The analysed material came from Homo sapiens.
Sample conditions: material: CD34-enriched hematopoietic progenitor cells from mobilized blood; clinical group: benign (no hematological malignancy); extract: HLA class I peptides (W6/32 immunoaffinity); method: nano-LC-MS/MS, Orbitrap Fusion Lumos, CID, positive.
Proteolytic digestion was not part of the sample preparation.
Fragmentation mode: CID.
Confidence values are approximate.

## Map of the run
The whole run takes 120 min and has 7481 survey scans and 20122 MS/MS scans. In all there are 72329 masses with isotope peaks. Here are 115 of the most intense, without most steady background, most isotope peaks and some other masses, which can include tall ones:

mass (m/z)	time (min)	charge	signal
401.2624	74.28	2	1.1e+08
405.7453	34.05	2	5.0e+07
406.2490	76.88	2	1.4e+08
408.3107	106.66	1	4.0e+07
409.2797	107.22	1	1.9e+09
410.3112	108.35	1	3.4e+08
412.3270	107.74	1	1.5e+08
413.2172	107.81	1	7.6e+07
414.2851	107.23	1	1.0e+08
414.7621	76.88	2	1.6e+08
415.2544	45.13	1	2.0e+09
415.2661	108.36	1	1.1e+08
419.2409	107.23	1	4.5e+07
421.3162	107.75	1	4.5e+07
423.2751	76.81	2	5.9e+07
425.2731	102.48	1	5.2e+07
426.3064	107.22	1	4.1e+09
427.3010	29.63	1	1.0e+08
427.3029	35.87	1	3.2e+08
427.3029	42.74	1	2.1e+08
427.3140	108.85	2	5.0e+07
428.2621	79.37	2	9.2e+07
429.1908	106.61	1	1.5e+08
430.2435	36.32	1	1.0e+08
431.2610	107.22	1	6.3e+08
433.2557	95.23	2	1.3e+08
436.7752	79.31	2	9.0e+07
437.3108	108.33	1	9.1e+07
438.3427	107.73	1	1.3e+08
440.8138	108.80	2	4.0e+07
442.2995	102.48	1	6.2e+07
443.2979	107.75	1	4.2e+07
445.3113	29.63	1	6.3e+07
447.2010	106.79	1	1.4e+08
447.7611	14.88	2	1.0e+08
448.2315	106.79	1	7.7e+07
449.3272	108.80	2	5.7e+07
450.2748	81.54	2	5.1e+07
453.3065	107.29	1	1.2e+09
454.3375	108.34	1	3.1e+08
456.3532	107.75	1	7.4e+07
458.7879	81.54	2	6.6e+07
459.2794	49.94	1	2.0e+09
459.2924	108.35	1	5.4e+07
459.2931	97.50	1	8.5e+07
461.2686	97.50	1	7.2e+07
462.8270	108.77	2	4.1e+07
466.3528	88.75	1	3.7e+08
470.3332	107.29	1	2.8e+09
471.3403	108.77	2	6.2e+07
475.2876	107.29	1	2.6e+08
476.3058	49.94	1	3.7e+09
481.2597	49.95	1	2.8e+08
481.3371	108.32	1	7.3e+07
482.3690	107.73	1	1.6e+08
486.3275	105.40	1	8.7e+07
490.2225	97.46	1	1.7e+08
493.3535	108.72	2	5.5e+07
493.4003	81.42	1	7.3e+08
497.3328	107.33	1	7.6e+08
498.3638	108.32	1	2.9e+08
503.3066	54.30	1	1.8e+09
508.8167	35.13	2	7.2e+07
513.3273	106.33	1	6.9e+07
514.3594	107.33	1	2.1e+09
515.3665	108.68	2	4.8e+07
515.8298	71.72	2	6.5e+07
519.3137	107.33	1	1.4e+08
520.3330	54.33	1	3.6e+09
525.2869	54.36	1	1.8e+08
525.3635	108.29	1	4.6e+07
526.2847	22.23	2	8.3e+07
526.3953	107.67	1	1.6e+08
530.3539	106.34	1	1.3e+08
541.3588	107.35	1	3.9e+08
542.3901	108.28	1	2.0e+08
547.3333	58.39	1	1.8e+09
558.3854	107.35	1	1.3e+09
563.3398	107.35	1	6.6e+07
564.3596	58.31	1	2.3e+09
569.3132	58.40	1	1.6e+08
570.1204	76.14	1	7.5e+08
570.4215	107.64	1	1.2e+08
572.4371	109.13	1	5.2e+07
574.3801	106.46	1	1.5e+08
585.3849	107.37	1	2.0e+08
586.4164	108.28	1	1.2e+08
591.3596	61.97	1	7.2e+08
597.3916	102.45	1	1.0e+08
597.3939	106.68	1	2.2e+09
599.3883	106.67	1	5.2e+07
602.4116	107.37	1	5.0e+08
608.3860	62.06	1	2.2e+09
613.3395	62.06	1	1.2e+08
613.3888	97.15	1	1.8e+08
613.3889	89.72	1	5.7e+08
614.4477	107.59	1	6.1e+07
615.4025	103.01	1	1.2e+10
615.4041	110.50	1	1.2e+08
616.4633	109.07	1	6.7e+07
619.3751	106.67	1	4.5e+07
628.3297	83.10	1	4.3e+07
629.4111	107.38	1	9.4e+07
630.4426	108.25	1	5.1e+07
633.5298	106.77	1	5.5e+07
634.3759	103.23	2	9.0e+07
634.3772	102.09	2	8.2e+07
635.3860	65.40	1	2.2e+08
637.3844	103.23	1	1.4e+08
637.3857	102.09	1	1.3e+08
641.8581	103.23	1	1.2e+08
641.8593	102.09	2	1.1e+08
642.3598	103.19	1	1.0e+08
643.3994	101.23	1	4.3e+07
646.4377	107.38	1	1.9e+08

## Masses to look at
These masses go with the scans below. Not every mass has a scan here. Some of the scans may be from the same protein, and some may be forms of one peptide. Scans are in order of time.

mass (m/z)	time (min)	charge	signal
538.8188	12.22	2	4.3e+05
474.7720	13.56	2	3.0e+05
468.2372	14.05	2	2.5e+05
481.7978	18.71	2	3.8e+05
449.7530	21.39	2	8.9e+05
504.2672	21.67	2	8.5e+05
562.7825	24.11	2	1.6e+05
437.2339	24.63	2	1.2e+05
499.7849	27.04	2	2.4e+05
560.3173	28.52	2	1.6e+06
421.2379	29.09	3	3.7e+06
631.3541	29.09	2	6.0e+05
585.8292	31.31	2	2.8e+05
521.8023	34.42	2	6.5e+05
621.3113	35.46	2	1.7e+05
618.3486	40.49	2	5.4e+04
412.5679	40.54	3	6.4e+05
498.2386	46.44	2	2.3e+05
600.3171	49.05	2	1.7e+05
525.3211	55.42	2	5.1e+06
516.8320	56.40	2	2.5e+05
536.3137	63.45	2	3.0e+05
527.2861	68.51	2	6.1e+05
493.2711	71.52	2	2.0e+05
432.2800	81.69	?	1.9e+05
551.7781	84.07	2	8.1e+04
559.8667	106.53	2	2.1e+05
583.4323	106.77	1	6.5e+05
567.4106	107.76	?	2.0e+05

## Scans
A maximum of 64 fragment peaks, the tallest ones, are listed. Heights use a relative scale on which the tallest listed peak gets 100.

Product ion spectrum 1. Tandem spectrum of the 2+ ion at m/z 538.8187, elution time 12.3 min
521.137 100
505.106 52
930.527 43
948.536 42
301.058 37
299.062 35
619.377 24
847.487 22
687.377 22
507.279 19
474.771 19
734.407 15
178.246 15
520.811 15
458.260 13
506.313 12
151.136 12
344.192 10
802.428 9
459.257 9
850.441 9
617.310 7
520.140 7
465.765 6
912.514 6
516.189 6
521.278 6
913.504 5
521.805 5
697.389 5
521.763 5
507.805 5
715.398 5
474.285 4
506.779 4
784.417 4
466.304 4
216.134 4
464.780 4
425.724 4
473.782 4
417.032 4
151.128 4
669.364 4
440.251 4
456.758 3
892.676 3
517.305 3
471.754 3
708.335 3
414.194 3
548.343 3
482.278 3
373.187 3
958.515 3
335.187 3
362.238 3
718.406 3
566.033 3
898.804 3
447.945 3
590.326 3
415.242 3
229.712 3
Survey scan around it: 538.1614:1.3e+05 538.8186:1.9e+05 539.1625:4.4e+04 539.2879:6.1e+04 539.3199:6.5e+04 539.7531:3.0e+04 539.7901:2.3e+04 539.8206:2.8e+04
Peak assignments: 362.238 [y3], 548.343 [y5], 619.377 [y6], 734.407 [y7], 847.487 [y8], 948.536 [y9], 474.771 [y9^2], 458.260 [b4], 715.398 [b7], 802.428 [b8], 930.527 [b9], 465.765 [b9^2], 415.242 [y8-18^2], 440.251 [b4-18], 697.389 [b7-18], 784.417 [b8-18], 912.514 [b9-18], 913.504 [b9-17], 456.758 [b9-18^2]
Best candidate: KTIDASVSKK 99%
Protein: Activating transcription factor 7-interacting protein 1 (ATF7IP, Q6VMQ6)

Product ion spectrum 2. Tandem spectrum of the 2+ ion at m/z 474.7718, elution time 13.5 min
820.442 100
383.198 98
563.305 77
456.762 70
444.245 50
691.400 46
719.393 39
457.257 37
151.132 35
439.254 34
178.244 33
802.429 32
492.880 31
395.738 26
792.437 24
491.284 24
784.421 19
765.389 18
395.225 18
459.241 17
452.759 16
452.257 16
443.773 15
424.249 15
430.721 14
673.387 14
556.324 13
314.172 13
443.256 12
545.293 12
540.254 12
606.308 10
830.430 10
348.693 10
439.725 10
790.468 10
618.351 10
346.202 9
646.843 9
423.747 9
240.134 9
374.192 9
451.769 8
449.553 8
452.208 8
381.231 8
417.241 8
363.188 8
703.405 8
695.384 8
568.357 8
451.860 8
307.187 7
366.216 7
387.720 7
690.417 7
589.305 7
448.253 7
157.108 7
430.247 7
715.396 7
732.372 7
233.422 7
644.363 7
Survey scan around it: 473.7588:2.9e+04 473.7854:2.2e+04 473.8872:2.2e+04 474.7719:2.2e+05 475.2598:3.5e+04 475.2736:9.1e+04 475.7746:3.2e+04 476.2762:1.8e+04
Against scan 1, the neutral mass is about 128.09 Da lighter. The peaks in common include that scan's b7 and b8. Moved by the same mass: scan 1's y6 to 491.284 (y5 here), y7 to 606.308 (y6 here), y8 to 719.393 (y7 here), y9 to 820.442 (y8 here).
Peak assignments: 491.284 [y5], 606.308 [y6], 719.393 [y7], 820.442 [y8], 715.396 [b7], 802.429 [b8], 784.421 [b8-18]
Best candidate: KTIDASVSK 99%
Protein: Activating transcription factor 7-interacting protein 1 (ATF7IP, Q6VMQ6)

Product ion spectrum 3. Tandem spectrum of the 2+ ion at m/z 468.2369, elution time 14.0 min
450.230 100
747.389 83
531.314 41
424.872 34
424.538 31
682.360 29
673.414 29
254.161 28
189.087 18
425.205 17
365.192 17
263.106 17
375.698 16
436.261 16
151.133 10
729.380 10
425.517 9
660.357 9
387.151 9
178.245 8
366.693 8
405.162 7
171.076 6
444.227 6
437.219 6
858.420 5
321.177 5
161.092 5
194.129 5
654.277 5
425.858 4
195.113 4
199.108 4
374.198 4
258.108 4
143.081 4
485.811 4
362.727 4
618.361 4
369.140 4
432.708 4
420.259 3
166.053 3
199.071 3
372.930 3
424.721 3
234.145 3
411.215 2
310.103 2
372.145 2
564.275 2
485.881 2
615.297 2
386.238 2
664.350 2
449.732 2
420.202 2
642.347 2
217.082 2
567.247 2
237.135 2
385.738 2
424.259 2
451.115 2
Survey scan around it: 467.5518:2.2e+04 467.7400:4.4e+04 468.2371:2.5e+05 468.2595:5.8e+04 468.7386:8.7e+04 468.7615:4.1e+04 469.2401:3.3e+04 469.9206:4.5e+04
Peak assignments: 234.145 [y2], 321.177 [y3], 531.314 [y5], 660.357 [y6], 747.389 [y7], 374.198 [y7^2], 424.721 [y8^2], 189.087 [b2], 405.162 [b4], 615.297 [b6], 642.347 [y6-18], 729.380 [y7-18], 365.192 [y7-18^2], 171.076 [b2-18], 258.108 [b3-18], 387.151 [b4-18], 161.092 [a2]
Best candidate: STSEPLSSK 99%
Protein: Leukosialin (SPN, P16150)

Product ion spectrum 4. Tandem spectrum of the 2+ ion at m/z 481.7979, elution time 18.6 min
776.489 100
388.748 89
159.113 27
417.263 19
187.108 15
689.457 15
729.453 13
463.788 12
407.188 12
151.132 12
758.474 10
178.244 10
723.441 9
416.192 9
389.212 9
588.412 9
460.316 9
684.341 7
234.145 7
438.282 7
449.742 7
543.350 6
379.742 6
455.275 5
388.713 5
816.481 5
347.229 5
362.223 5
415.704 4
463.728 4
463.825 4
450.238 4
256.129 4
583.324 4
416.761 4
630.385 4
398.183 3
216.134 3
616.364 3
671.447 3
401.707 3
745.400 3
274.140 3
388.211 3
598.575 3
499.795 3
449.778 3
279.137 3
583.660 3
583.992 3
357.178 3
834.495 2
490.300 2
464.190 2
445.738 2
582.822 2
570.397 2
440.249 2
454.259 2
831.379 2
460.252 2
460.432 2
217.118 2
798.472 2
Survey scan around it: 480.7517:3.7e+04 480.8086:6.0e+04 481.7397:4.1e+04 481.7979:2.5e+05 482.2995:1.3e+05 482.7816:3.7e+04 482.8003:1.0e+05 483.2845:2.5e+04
Peak assignments: 234.145 [y2], 347.229 [y3], 460.316 [y4], 588.412 [y5], 689.457 [y6], 776.489 [y7], 388.748 [y7^2], 438.282 [y8^2], 187.108 [b2], 274.140 [b3], 616.364 [b6], 729.453 [b7], 816.481 [b8], 216.134 [y2-18], 217.118 [y2-17], 570.397 [y5-18], 671.447 [y6-18], 758.474 [y7-18], 379.742 [y7-18^2], 256.129 [b3-18], 357.178 [b4-18], 798.472 [b8-18], 159.113 [a2]
Best candidate: SVSTKLISK 99%
Protein: Ubinuclein-2 (UBN2, Q6ZU65)

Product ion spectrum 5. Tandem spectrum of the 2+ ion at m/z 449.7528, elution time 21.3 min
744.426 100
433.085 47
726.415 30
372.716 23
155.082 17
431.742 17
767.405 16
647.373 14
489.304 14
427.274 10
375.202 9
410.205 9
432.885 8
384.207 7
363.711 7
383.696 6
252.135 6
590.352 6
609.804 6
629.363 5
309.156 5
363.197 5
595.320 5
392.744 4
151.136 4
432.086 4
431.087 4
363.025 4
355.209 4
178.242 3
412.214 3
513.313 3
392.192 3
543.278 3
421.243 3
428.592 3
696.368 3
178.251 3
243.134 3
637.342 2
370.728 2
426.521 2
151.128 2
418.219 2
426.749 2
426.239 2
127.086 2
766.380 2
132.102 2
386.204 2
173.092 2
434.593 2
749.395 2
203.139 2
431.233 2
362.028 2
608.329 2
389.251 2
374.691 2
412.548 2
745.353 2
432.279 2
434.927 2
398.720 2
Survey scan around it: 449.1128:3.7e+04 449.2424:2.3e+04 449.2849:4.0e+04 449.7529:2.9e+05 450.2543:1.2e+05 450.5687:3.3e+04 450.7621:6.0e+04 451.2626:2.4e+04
Peak assignments: 132.102 [y1], 203.139 [y2], 432.279 [y4], 489.304 [y5], 590.352 [y6], 647.373 [y7], 744.426 [y8], 372.716 [y8^2], 421.243 [y9^2], 155.082 [b2], 252.135 [b3], 309.156 [b4], 410.205 [b5], 595.320 [b7], 696.368 [b8], 767.405 [b9], 384.207 [b9^2], 629.363 [y7-18], 726.415 [y8-18], 363.711 [y8-18^2], 392.192 [b5-18], 749.395 [b9-18], 375.202 [b9-18^2], 127.086 [a2], 173.092 [internal TA]
Best candidate: GPPGTGKTAL 99%
Protein: RuvB-like 1 (RUVBL1, Q9Y265)

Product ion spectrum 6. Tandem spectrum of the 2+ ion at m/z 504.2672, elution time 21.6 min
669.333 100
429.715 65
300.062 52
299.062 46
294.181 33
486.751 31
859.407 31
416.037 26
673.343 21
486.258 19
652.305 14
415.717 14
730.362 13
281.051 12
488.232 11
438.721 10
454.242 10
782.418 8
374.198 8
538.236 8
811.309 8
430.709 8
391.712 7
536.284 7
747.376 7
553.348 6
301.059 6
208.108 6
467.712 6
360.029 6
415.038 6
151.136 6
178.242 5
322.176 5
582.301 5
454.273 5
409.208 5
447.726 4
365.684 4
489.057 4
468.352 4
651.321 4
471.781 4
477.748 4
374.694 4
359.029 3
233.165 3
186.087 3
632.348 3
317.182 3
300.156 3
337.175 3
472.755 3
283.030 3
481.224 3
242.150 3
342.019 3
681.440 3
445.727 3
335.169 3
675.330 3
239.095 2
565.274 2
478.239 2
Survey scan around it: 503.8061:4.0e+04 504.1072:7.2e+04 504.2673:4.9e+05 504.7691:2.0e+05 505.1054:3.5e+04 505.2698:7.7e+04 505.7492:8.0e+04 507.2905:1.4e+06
Peak assignments: 317.182 [y3], 454.242 [y4], 582.301 [y5], 669.333 [y6], 335.169 [y6^2], 782.418 [y7], 391.712 [y7^2], 374.694 [b7^2], 438.721 [b8^2], 242.150 [y2-18], 300.156 [y3-17], 565.274 [y5-17], 651.321 [y6-18], 652.305 [y6-17], 208.108 [b2-18], 322.176 [b3-17], 409.208 [b4-17], 536.284 [b5-18], 673.343 [b6-18], 337.175 [b6-18^2], 730.362 [b7-18], 365.684 [b7-18^2], 859.407 [b8-17], 429.715 [b8-18^2], 186.087 [internal GQ]
Best candidate: QPISQHGQL 99%
Protein: Nuclear pore complex protein Nup133 (NUP133, Q8WUM0)

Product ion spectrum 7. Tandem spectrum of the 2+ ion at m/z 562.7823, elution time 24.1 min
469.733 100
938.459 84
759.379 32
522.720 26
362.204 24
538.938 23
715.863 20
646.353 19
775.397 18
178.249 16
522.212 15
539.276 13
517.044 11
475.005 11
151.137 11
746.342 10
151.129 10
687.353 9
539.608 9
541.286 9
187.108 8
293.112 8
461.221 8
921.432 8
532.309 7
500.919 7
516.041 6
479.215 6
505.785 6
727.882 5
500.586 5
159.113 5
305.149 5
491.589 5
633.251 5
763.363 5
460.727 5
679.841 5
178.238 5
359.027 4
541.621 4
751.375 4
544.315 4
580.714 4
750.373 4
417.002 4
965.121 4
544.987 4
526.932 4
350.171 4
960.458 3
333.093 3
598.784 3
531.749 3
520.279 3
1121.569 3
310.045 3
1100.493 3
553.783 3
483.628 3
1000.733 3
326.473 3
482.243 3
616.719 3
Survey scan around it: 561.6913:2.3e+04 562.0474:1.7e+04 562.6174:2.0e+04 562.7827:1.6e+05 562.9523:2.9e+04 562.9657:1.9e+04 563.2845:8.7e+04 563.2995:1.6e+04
Peak assignments: 362.204 [y3], 532.309 [y5], 646.353 [y6], 775.397 [y7], 938.459 [y8], 469.733 [y8^2], 187.108 [b2], 350.171 [b3], 479.215 [b4], 763.363 [b7], 921.432 [y8-17], 460.727 [y8-18^2], 461.221 [y8-17^2], 633.251 [b6-17], 746.342 [b7-17], 159.113 [a2], 553.783 [prec-18^2], 293.112 [internal YE]
Best candidate: SVYENGLSQK 99%
Protein: ATPase family AAA domain-containing protein 2 (ATAD2, Q6PL18)

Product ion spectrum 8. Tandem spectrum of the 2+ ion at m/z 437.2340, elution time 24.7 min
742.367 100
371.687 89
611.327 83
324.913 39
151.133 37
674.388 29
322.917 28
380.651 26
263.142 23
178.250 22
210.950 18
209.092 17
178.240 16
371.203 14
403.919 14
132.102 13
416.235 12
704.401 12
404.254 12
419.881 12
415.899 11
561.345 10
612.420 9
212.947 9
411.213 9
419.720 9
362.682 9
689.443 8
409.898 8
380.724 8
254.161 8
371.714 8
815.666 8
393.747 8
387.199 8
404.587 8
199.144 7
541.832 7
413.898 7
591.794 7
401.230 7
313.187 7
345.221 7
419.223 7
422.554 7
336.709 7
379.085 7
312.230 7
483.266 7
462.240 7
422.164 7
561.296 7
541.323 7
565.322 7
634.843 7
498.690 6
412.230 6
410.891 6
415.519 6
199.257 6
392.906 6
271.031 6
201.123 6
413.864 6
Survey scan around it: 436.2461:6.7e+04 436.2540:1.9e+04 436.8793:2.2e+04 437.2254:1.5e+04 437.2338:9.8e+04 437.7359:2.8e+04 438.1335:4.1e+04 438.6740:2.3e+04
Peak assignments: 132.102 [y1], 263.142 [y2], 462.240 [y5], 254.161 [b2], 412.230 [b4], 483.266 [b5], 611.327 [b7], 742.367 [b8], 371.687 [b8^2], 362.682 [b8-18^2]
Best candidate: RPASAGAML 99%
Protein: Myocyte-specific enhancer factor 2D (MEF2D, Q14814)

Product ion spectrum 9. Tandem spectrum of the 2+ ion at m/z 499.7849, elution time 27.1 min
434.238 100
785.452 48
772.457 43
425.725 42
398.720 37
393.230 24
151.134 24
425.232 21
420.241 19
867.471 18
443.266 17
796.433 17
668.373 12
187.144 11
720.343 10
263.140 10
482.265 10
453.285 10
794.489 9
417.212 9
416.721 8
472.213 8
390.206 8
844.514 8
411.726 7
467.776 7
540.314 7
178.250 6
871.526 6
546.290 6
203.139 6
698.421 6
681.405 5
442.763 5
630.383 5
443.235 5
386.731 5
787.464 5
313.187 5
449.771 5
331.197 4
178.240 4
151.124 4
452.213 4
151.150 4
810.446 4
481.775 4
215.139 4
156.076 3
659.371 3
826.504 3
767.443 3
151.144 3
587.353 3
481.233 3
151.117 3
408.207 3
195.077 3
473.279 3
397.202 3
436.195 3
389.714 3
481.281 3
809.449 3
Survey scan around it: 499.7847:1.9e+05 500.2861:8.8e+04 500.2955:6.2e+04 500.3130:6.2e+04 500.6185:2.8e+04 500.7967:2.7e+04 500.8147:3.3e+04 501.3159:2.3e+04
Peak assignments: 203.139 [y2], 331.197 [y3], 546.290 [y5], 659.371 [y6], 787.464 [y7], 442.763 [y8^2], 453.285 [b4], 540.314 [b5], 668.373 [b6], 796.433 [b7], 398.720 [b7^2], 867.471 [b8], 434.238 [b8^2], 313.187 [y3-18], 195.077 [b2-17], 389.714 [b7-18^2], 390.206 [b7-17^2], 425.232 [b8-18^2], 425.725 [b8-17^2]
Best candidate: NPKISQQAL 99%
Protein: Tetratricopeptide repeat protein 5 (TTC5, Q8N0Z6)

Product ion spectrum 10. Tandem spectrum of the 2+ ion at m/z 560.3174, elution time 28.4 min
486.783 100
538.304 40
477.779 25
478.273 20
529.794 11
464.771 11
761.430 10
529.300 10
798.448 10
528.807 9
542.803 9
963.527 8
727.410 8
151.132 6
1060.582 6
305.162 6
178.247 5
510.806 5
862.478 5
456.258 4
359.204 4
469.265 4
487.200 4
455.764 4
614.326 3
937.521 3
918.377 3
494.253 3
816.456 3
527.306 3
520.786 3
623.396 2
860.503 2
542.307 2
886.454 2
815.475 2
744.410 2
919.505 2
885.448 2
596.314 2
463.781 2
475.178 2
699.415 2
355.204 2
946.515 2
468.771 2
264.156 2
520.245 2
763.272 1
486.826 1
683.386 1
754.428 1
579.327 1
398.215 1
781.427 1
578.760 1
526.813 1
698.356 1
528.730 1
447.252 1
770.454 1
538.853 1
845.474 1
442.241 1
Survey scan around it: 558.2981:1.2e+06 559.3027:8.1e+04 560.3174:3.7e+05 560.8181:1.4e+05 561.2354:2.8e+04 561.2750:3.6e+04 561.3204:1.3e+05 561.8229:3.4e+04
Peak assignments: 761.430 [y7], 862.478 [y8], 963.527 [y9], 359.204 [b3], 456.258 [b4], 614.326 [b6], 727.410 [b7], 798.448 [b8], 477.779 [b9^2], 305.162 [y2-17], 744.410 [y7-17], 596.314 [b6-18], 355.204 [b7-18^2], 781.427 [b8-17], 937.521 [b9-17], 468.771 [b9-18^2], 469.265 [b9-17^2], 699.415 [a7], 770.454 [a8]
Best candidate: RTTPGTLARF 99%
Protein: Cleavage and polyadenylation specificity factor subunit 2 (CPSF2, Q9P2I0)

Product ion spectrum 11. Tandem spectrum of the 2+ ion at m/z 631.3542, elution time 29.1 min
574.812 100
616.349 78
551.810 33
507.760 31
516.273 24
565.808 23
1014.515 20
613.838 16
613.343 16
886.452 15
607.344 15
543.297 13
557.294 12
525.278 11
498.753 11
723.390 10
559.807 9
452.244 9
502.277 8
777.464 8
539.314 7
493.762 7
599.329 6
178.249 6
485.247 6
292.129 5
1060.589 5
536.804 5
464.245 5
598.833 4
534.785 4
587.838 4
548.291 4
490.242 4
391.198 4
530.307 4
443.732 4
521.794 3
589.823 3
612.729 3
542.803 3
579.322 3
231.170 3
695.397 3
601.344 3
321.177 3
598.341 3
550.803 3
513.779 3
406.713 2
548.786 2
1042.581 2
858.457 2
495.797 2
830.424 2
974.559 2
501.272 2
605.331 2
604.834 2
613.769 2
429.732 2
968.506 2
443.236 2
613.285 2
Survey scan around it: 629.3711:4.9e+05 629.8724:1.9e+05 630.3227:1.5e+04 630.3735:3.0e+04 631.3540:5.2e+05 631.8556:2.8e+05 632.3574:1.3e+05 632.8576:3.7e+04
Peak assignments: 231.170 [y2], 777.464 [y6], 495.797 [y8^2], 539.314 [y9^2], 587.838 [y10^2], 485.247 [b5], 321.177 [b6^2], 452.244 [b8^2], 516.273 [b9^2], 565.808 [b10^2], 1060.589 [y9-17], 530.307 [y9-18^2], 579.322 [y10-17^2], 723.390 [b7-17], 886.452 [b8-17], 443.236 [b8-18^2], 443.732 [b8-17^2], 1014.515 [b9-17], 507.760 [b9-17^2], 557.294 [b10-17^2], 391.198 [internal VYQ]
Best candidate: SPSGRRVYQVL 99%
Protein: Zinc finger SWIM domain-containing protein 7 (ZSWIM7, Q19AV6)

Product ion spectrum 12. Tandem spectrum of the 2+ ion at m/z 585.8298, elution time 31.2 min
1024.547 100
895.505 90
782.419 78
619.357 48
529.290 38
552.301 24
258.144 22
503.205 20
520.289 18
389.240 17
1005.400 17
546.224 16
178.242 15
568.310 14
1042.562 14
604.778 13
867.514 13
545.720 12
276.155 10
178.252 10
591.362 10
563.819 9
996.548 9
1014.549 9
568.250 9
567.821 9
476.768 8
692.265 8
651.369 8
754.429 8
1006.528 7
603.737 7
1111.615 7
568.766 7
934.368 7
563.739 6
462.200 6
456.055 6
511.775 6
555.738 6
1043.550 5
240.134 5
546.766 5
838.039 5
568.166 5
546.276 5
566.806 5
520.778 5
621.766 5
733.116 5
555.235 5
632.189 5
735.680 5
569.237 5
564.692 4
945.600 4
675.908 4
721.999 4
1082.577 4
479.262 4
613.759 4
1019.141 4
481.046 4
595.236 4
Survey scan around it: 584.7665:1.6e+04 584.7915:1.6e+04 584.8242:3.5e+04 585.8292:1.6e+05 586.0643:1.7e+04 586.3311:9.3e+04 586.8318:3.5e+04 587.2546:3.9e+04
Peak assignments: 276.155 [y2], 389.240 [y3], 552.301 [y4], 651.369 [y5], 1014.549 [y8], 520.289 [b4], 619.357 [b5], 782.419 [b6], 895.505 [b7], 1024.547 [b8], 258.144 [y2-18], 996.548 [y8-18], 1006.528 [b8-18], 591.362 [a5], 754.429 [a6], 867.514 [a7]
Best candidate: RTVYVYLEK 99%
Protein: Cohesin subunit SA-2 (STAG2, Q8N3U4)

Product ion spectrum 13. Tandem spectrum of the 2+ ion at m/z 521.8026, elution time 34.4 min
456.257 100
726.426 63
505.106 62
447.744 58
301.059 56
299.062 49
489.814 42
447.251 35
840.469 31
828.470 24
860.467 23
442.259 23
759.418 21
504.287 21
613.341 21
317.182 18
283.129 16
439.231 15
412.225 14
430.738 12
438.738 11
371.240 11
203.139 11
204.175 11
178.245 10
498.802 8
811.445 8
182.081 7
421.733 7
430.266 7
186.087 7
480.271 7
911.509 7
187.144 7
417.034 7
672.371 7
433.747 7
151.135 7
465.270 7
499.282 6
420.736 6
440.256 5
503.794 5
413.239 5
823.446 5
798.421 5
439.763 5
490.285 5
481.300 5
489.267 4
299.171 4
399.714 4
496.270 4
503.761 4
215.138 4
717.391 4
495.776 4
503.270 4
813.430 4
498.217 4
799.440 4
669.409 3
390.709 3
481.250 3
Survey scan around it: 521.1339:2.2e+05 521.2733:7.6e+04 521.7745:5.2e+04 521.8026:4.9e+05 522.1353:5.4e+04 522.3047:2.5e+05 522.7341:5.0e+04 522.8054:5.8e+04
Peak assignments: 203.139 [y2], 317.182 [y3], 430.266 [y4], 672.371 [y6], 828.470 [y7], 215.138 [b2], 371.240 [b3], 613.341 [b5], 726.426 [b6], 840.469 [b7], 420.736 [b7^2], 911.509 [b8], 456.257 [b8^2], 299.171 [y3-18], 413.239 [y4-17], 811.445 [y7-17], 823.446 [b7-17], 412.225 [b7-17^2], 447.251 [b8-18^2], 447.744 [b8-17^2], 187.144 [a2], 186.087 [internal NA]
Best candidate: TIRNQINAL 99%
Protein: Myeloperoxidase (MPO, P05164)

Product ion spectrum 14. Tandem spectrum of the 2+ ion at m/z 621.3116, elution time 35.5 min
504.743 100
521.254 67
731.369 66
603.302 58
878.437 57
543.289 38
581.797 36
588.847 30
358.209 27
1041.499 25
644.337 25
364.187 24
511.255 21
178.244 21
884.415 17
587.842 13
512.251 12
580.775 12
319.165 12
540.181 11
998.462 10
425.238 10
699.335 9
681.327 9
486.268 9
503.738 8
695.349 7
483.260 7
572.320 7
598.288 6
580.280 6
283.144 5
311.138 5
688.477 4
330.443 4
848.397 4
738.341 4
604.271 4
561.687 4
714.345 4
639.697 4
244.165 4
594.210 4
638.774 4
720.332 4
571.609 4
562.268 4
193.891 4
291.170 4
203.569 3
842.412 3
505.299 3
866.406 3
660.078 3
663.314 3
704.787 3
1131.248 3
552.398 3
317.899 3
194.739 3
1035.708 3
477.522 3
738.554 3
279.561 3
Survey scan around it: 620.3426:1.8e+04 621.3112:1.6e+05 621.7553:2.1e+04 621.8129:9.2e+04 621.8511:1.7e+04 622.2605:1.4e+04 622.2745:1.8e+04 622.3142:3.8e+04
Peak assignments: 244.165 [y2], 358.209 [y3], 486.268 [y4], 543.289 [y5], 644.337 [y6], 731.369 [y7], 878.437 [y8], 1041.499 [y9], 521.254 [y9^2], 364.187 [b3], 511.255 [b4], 598.288 [b5], 699.335 [b6], 884.415 [b8], 998.462 [b9], 714.345 [y7-17], 512.251 [y9-18^2], 580.280 [b5-18], 681.327 [b6-18], 738.341 [b7-18], 866.406 [b8-18], 483.260 [a4], 283.144 [internal YF-28], 311.138 [internal YF]
Best candidate: SLYFSTGQNPK 99%
Protein: Tetratricopeptide repeat protein 5 (TTC5, Q8N0Z6)

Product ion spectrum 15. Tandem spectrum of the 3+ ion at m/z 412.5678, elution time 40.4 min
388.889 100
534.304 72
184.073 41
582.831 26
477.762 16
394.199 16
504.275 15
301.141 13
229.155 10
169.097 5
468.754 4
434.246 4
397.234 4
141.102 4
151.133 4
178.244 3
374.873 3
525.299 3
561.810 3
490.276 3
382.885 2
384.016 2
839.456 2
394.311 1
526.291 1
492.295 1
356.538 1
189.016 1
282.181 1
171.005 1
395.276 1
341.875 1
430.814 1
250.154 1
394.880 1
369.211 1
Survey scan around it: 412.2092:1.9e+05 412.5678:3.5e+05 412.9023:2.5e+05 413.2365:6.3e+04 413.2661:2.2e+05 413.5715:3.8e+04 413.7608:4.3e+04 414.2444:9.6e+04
Peak assignments: 229.155 [y2], 434.246 [y7^2], 477.762 [y8^2], 534.304 [y9^2], 356.538 [y9^3], 582.831 [y10^2], 388.889 [y10^3], 169.097 [b2], 282.181 [b3], 369.211 [b4], 504.275 [b9^2], 468.754 [y8-18^2], 525.299 [y9-18^2], 141.102 [a2]
Best candidate: APLSPRTFHPL 99%
Protein: Coagulation factor V (F5, P12259)

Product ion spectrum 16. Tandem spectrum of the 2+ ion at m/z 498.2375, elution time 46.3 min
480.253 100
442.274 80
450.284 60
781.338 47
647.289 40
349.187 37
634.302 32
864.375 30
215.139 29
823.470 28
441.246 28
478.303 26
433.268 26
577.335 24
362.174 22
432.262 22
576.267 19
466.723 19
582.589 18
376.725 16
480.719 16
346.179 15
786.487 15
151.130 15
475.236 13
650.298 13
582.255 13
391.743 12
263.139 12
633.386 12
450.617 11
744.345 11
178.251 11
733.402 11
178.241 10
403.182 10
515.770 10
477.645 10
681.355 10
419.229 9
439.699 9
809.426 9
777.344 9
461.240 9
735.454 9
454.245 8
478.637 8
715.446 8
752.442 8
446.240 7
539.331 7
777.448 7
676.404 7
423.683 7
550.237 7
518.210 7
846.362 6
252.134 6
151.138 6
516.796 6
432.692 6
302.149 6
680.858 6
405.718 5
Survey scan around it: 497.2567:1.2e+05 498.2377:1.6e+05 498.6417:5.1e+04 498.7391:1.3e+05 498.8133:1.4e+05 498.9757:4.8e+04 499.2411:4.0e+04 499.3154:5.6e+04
Peak assignments: 215.139 [y2], 362.174 [y3], 550.237 [y5], 647.289 [y6], 744.345 [y7], 252.134 [b3], 349.187 [b4], 446.240 [b5], 634.302 [b7], 781.338 [b8]
Best candidate: GPPPPGMM[+15.9949]PV 55% or GPPPPGM[+15.9949]MPV 40%
Too few site-determining ions to place the modification firmly.
Protein: U1 small nuclear ribonucleoprotein C (SNRPC, P09234)

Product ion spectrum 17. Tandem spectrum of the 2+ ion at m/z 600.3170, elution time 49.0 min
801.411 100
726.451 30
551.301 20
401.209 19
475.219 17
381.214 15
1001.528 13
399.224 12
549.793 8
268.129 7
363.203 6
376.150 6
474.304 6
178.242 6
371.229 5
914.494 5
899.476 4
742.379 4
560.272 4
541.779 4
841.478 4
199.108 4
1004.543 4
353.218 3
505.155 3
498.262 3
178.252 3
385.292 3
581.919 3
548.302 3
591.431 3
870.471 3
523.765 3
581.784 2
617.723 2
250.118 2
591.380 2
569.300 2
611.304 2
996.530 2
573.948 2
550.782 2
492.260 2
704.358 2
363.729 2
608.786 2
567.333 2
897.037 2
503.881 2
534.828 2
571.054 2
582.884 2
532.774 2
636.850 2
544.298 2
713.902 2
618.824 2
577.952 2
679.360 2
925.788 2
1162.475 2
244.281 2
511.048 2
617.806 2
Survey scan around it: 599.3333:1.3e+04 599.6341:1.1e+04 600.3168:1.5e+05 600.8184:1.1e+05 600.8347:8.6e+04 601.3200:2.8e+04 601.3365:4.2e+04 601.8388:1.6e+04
Peak assignments: 474.304 [y4], 704.358 [y6], 801.411 [y7], 401.209 [y7^2], 914.494 [y8], 1001.528 [y9], 549.793 [y10^2], 199.108 [b2], 399.224 [b4], 611.304 [b6], 498.262 [b9^2], 541.779 [b10^2], 492.260 [y9-18^2], 268.129 [b3-18], 381.214 [b4-18], 532.774 [b10-18^2], 371.229 [a4]
Best candidate: TPSLPDDRLSV 99%
Protein: Brefeldin A-inhibited guanine nucleotide-exchange protein 1 (ARFGEF1, Q9Y6D6)
Another precursor seems to contribute: VPYDPGLKAGAL (2+), giving 475.219 [b4], 726.451 [y8], 742.379 [b7], 841.478 [y9], 870.471 [b8], 1004.543 [y10]

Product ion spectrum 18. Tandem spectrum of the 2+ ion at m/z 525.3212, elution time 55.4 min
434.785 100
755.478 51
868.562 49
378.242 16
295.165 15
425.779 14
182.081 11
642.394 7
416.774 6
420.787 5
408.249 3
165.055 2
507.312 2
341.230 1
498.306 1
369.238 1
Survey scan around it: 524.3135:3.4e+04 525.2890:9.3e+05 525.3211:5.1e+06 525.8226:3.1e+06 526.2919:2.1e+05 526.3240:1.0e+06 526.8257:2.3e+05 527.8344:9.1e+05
Peak assignments: 182.081 [y1], 295.165 [y2], 408.249 [y3], 341.230 [b3], 642.394 [b6], 755.478 [b7], 378.242 [b7^2], 868.562 [b8], 434.785 [b8^2], 369.238 [b7-18^2], 425.779 [b8-18^2]
Best candidate: RIASTLLLY 99%
Protein: Serine/threonine-protein kinase TBK1 (TBK1, Q9UHD2)

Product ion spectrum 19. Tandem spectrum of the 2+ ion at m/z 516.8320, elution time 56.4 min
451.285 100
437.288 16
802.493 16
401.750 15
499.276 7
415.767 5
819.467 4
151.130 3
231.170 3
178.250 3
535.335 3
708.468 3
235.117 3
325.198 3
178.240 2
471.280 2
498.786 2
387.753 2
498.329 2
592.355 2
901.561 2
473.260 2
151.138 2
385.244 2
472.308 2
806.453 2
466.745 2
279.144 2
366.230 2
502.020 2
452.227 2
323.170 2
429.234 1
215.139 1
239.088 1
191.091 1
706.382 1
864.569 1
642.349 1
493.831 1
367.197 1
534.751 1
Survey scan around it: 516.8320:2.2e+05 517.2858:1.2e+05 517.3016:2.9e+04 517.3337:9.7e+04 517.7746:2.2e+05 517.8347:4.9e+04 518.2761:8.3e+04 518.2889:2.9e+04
Peak assignments: 231.170 [y2], 498.329 [y5], 708.468 [y7], 864.569 [y8], 325.198 [b3], 535.335 [b5], 592.355 [b6], 802.493 [b8], 401.750 [b8^2], 901.561 [b9], 451.285 [b9^2]
Best candidate: APRPLGPLVL 99%
Protein: ADP-ribosylation factor-like protein 10 (ARL10, Q8N8L6)

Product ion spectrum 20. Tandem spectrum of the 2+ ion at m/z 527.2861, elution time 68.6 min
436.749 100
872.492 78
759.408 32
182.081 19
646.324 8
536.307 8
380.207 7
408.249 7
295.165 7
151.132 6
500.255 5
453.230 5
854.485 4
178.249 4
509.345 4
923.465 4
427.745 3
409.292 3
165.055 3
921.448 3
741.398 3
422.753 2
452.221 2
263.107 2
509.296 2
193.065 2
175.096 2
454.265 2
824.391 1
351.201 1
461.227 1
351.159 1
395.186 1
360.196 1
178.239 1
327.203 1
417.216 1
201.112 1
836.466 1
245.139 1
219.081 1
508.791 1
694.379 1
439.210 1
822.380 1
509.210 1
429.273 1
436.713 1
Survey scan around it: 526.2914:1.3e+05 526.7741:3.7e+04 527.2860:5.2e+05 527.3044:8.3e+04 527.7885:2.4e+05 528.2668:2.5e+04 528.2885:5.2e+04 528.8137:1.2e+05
Peak assignments: 182.081 [y1], 295.165 [y2], 408.249 [y3], 536.307 [y4], 694.379 [y6], 360.196 [b3], 417.216 [b4], 646.324 [b6], 759.408 [b7], 872.492 [b8], 454.265 [b5-64], 500.255 [b5-18], 741.398 [b7-18], 854.485 [b8-18]
Best candidate: VM[+15.9949]LGTQLLY 99%
Protein: Mortality factor 4-like protein 1 (MORF4L1, Q9UBU8) (or a close relative)

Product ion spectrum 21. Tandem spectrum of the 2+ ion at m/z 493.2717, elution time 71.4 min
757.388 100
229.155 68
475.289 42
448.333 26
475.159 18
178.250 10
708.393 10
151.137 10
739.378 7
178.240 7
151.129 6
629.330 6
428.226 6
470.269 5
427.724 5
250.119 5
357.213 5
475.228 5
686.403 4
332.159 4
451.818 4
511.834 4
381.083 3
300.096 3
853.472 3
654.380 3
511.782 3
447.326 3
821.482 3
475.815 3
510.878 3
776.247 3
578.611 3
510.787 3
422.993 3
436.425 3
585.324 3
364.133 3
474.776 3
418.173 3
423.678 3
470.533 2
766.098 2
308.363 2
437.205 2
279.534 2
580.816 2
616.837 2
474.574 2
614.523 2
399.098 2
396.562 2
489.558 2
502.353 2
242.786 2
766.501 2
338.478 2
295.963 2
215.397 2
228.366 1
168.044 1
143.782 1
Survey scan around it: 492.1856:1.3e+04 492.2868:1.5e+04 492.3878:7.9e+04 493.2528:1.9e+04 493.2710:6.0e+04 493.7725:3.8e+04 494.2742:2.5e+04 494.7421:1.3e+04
Peak assignments: 229.155 [y2], 357.213 [y3], 654.380 [y6], 332.159 [b3], 629.330 [b6], 757.388 [b7], 739.378 [b7-18]
Best candidate: SPFPSLQPL 85%
Protein: Synaptojanin-1 (SYNJ1, O43426)

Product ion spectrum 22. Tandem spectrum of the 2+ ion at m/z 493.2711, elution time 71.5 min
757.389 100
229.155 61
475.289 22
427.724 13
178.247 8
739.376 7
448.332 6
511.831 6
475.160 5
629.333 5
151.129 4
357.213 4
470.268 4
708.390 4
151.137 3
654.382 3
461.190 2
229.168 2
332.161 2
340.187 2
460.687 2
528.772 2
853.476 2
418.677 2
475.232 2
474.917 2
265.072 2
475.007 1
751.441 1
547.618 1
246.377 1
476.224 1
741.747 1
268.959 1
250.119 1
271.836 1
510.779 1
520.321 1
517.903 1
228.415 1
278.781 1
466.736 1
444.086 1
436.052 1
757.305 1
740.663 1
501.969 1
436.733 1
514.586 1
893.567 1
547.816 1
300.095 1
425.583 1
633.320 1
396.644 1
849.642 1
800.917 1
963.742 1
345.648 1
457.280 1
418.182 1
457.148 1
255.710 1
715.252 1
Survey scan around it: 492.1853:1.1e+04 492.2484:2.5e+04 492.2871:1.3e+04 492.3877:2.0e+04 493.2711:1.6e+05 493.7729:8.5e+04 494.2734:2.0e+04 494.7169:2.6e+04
The same precursor as scan 21 and at about the same time. Shared peaks include that scan's b3, b6, b7, y2, y3 and y6.
Peak assignments: 229.155 [y2], 357.213 [y3], 654.382 [y6], 332.161 [b3], 629.333 [b6], 757.389 [b7], 340.187 [y3-17], 739.376 [b7-18]
Best candidate: SPFPSLQPL 90%
Protein: Synaptojanin-1 (SYNJ1, O43426)

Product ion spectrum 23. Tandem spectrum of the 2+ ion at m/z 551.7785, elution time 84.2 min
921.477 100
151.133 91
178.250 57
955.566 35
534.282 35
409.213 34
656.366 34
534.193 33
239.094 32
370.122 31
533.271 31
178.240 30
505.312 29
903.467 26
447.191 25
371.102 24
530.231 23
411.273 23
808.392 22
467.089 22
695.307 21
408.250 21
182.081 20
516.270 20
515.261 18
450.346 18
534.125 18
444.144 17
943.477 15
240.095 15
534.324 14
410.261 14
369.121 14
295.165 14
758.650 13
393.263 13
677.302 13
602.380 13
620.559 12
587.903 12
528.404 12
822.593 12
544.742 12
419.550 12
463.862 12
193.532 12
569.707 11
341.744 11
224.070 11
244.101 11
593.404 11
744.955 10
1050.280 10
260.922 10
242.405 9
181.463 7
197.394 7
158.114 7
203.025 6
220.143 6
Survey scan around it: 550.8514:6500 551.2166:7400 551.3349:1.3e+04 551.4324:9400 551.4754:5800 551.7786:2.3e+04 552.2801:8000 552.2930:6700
Peak assignments: 182.081 [y1], 295.165 [y2], 408.250 [y3], 656.366 [y5], 447.191 [b4], 695.307 [b6], 808.392 [b7], 921.477 [b8], 530.231 [b5-18], 677.302 [b6-18], 903.467 [b8-18]
Best candidate: SVMETFLLY 95%
Protein: Mitogen-activated protein kinase kinase kinase 6 (MAP3K6, O95382)

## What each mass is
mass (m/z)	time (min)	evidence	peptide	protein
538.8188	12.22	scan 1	KTIDASVSKK	ATF7IP
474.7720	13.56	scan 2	KTIDASVSK	ATF7IP
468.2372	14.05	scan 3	STSEPLSSK	SPN
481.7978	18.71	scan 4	SVSTKLISK	UBN2
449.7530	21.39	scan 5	GPPGTGKTAL	RUVBL1
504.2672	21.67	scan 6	QPISQHGQL	NUP133
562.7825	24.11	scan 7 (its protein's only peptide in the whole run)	SVYENGLSQK	ATAD2 (rests on one peptide)
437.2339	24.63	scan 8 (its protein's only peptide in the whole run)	RPASAGAML	MEF2D (rests on one peptide)
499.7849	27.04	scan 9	NPKISQQAL	TTC5
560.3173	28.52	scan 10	RTTPGTLARF	CPSF2
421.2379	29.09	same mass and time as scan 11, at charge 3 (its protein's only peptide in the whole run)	SPSGRRVYQVL	ZSWIM7 (rests on one peptide)
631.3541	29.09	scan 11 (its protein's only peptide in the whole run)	SPSGRRVYQVL	ZSWIM7 (rests on one peptide)
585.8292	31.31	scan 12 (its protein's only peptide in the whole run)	RTVYVYLEK	STAG2 (rests on one peptide)
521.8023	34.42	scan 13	TIRNQINAL	MPO
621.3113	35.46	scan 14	SLYFSTGQNPK	TTC5
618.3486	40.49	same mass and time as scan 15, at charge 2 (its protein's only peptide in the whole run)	APLSPRTFHPL	F5 (rests on one peptide)
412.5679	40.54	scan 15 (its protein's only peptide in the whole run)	APLSPRTFHPL	F5 (rests on one peptide)
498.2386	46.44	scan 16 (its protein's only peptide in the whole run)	GPPPPGMM[+15.9949]PV (site uncertain)	SNRPC (rests on one peptide)
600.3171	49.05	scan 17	TPSLPDDRLSV	ARFGEF1
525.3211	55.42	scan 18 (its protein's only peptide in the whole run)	RIASTLLLY	TBK1 (rests on one peptide)
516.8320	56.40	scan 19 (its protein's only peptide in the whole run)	APRPLGPLVL	ARL10 (rests on one peptide)
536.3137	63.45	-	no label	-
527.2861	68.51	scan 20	VM[+15.9949]LGTQLLY	MORF4L1 (or a close relative)
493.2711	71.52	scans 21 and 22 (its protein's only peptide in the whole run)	SPFPSLQPL	SYNJ1 (rests on one peptide)
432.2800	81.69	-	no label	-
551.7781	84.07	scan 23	SVMETFLLY	MAP3K6
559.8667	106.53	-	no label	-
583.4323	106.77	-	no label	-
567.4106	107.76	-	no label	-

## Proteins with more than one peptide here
- Scans 1 and 2: 2 peptides of Activating transcription factor 7-interacting protein 1 (ATF7IP, Q6VMQ6). These scans cover residues 938-947 of its 1270 residues.
- Scans 9 and 14: 2 peptides of Tetratricopeptide repeat protein 5 (TTC5, Q8N0Z6). These scans cover residues 191-207 of its 440 residues.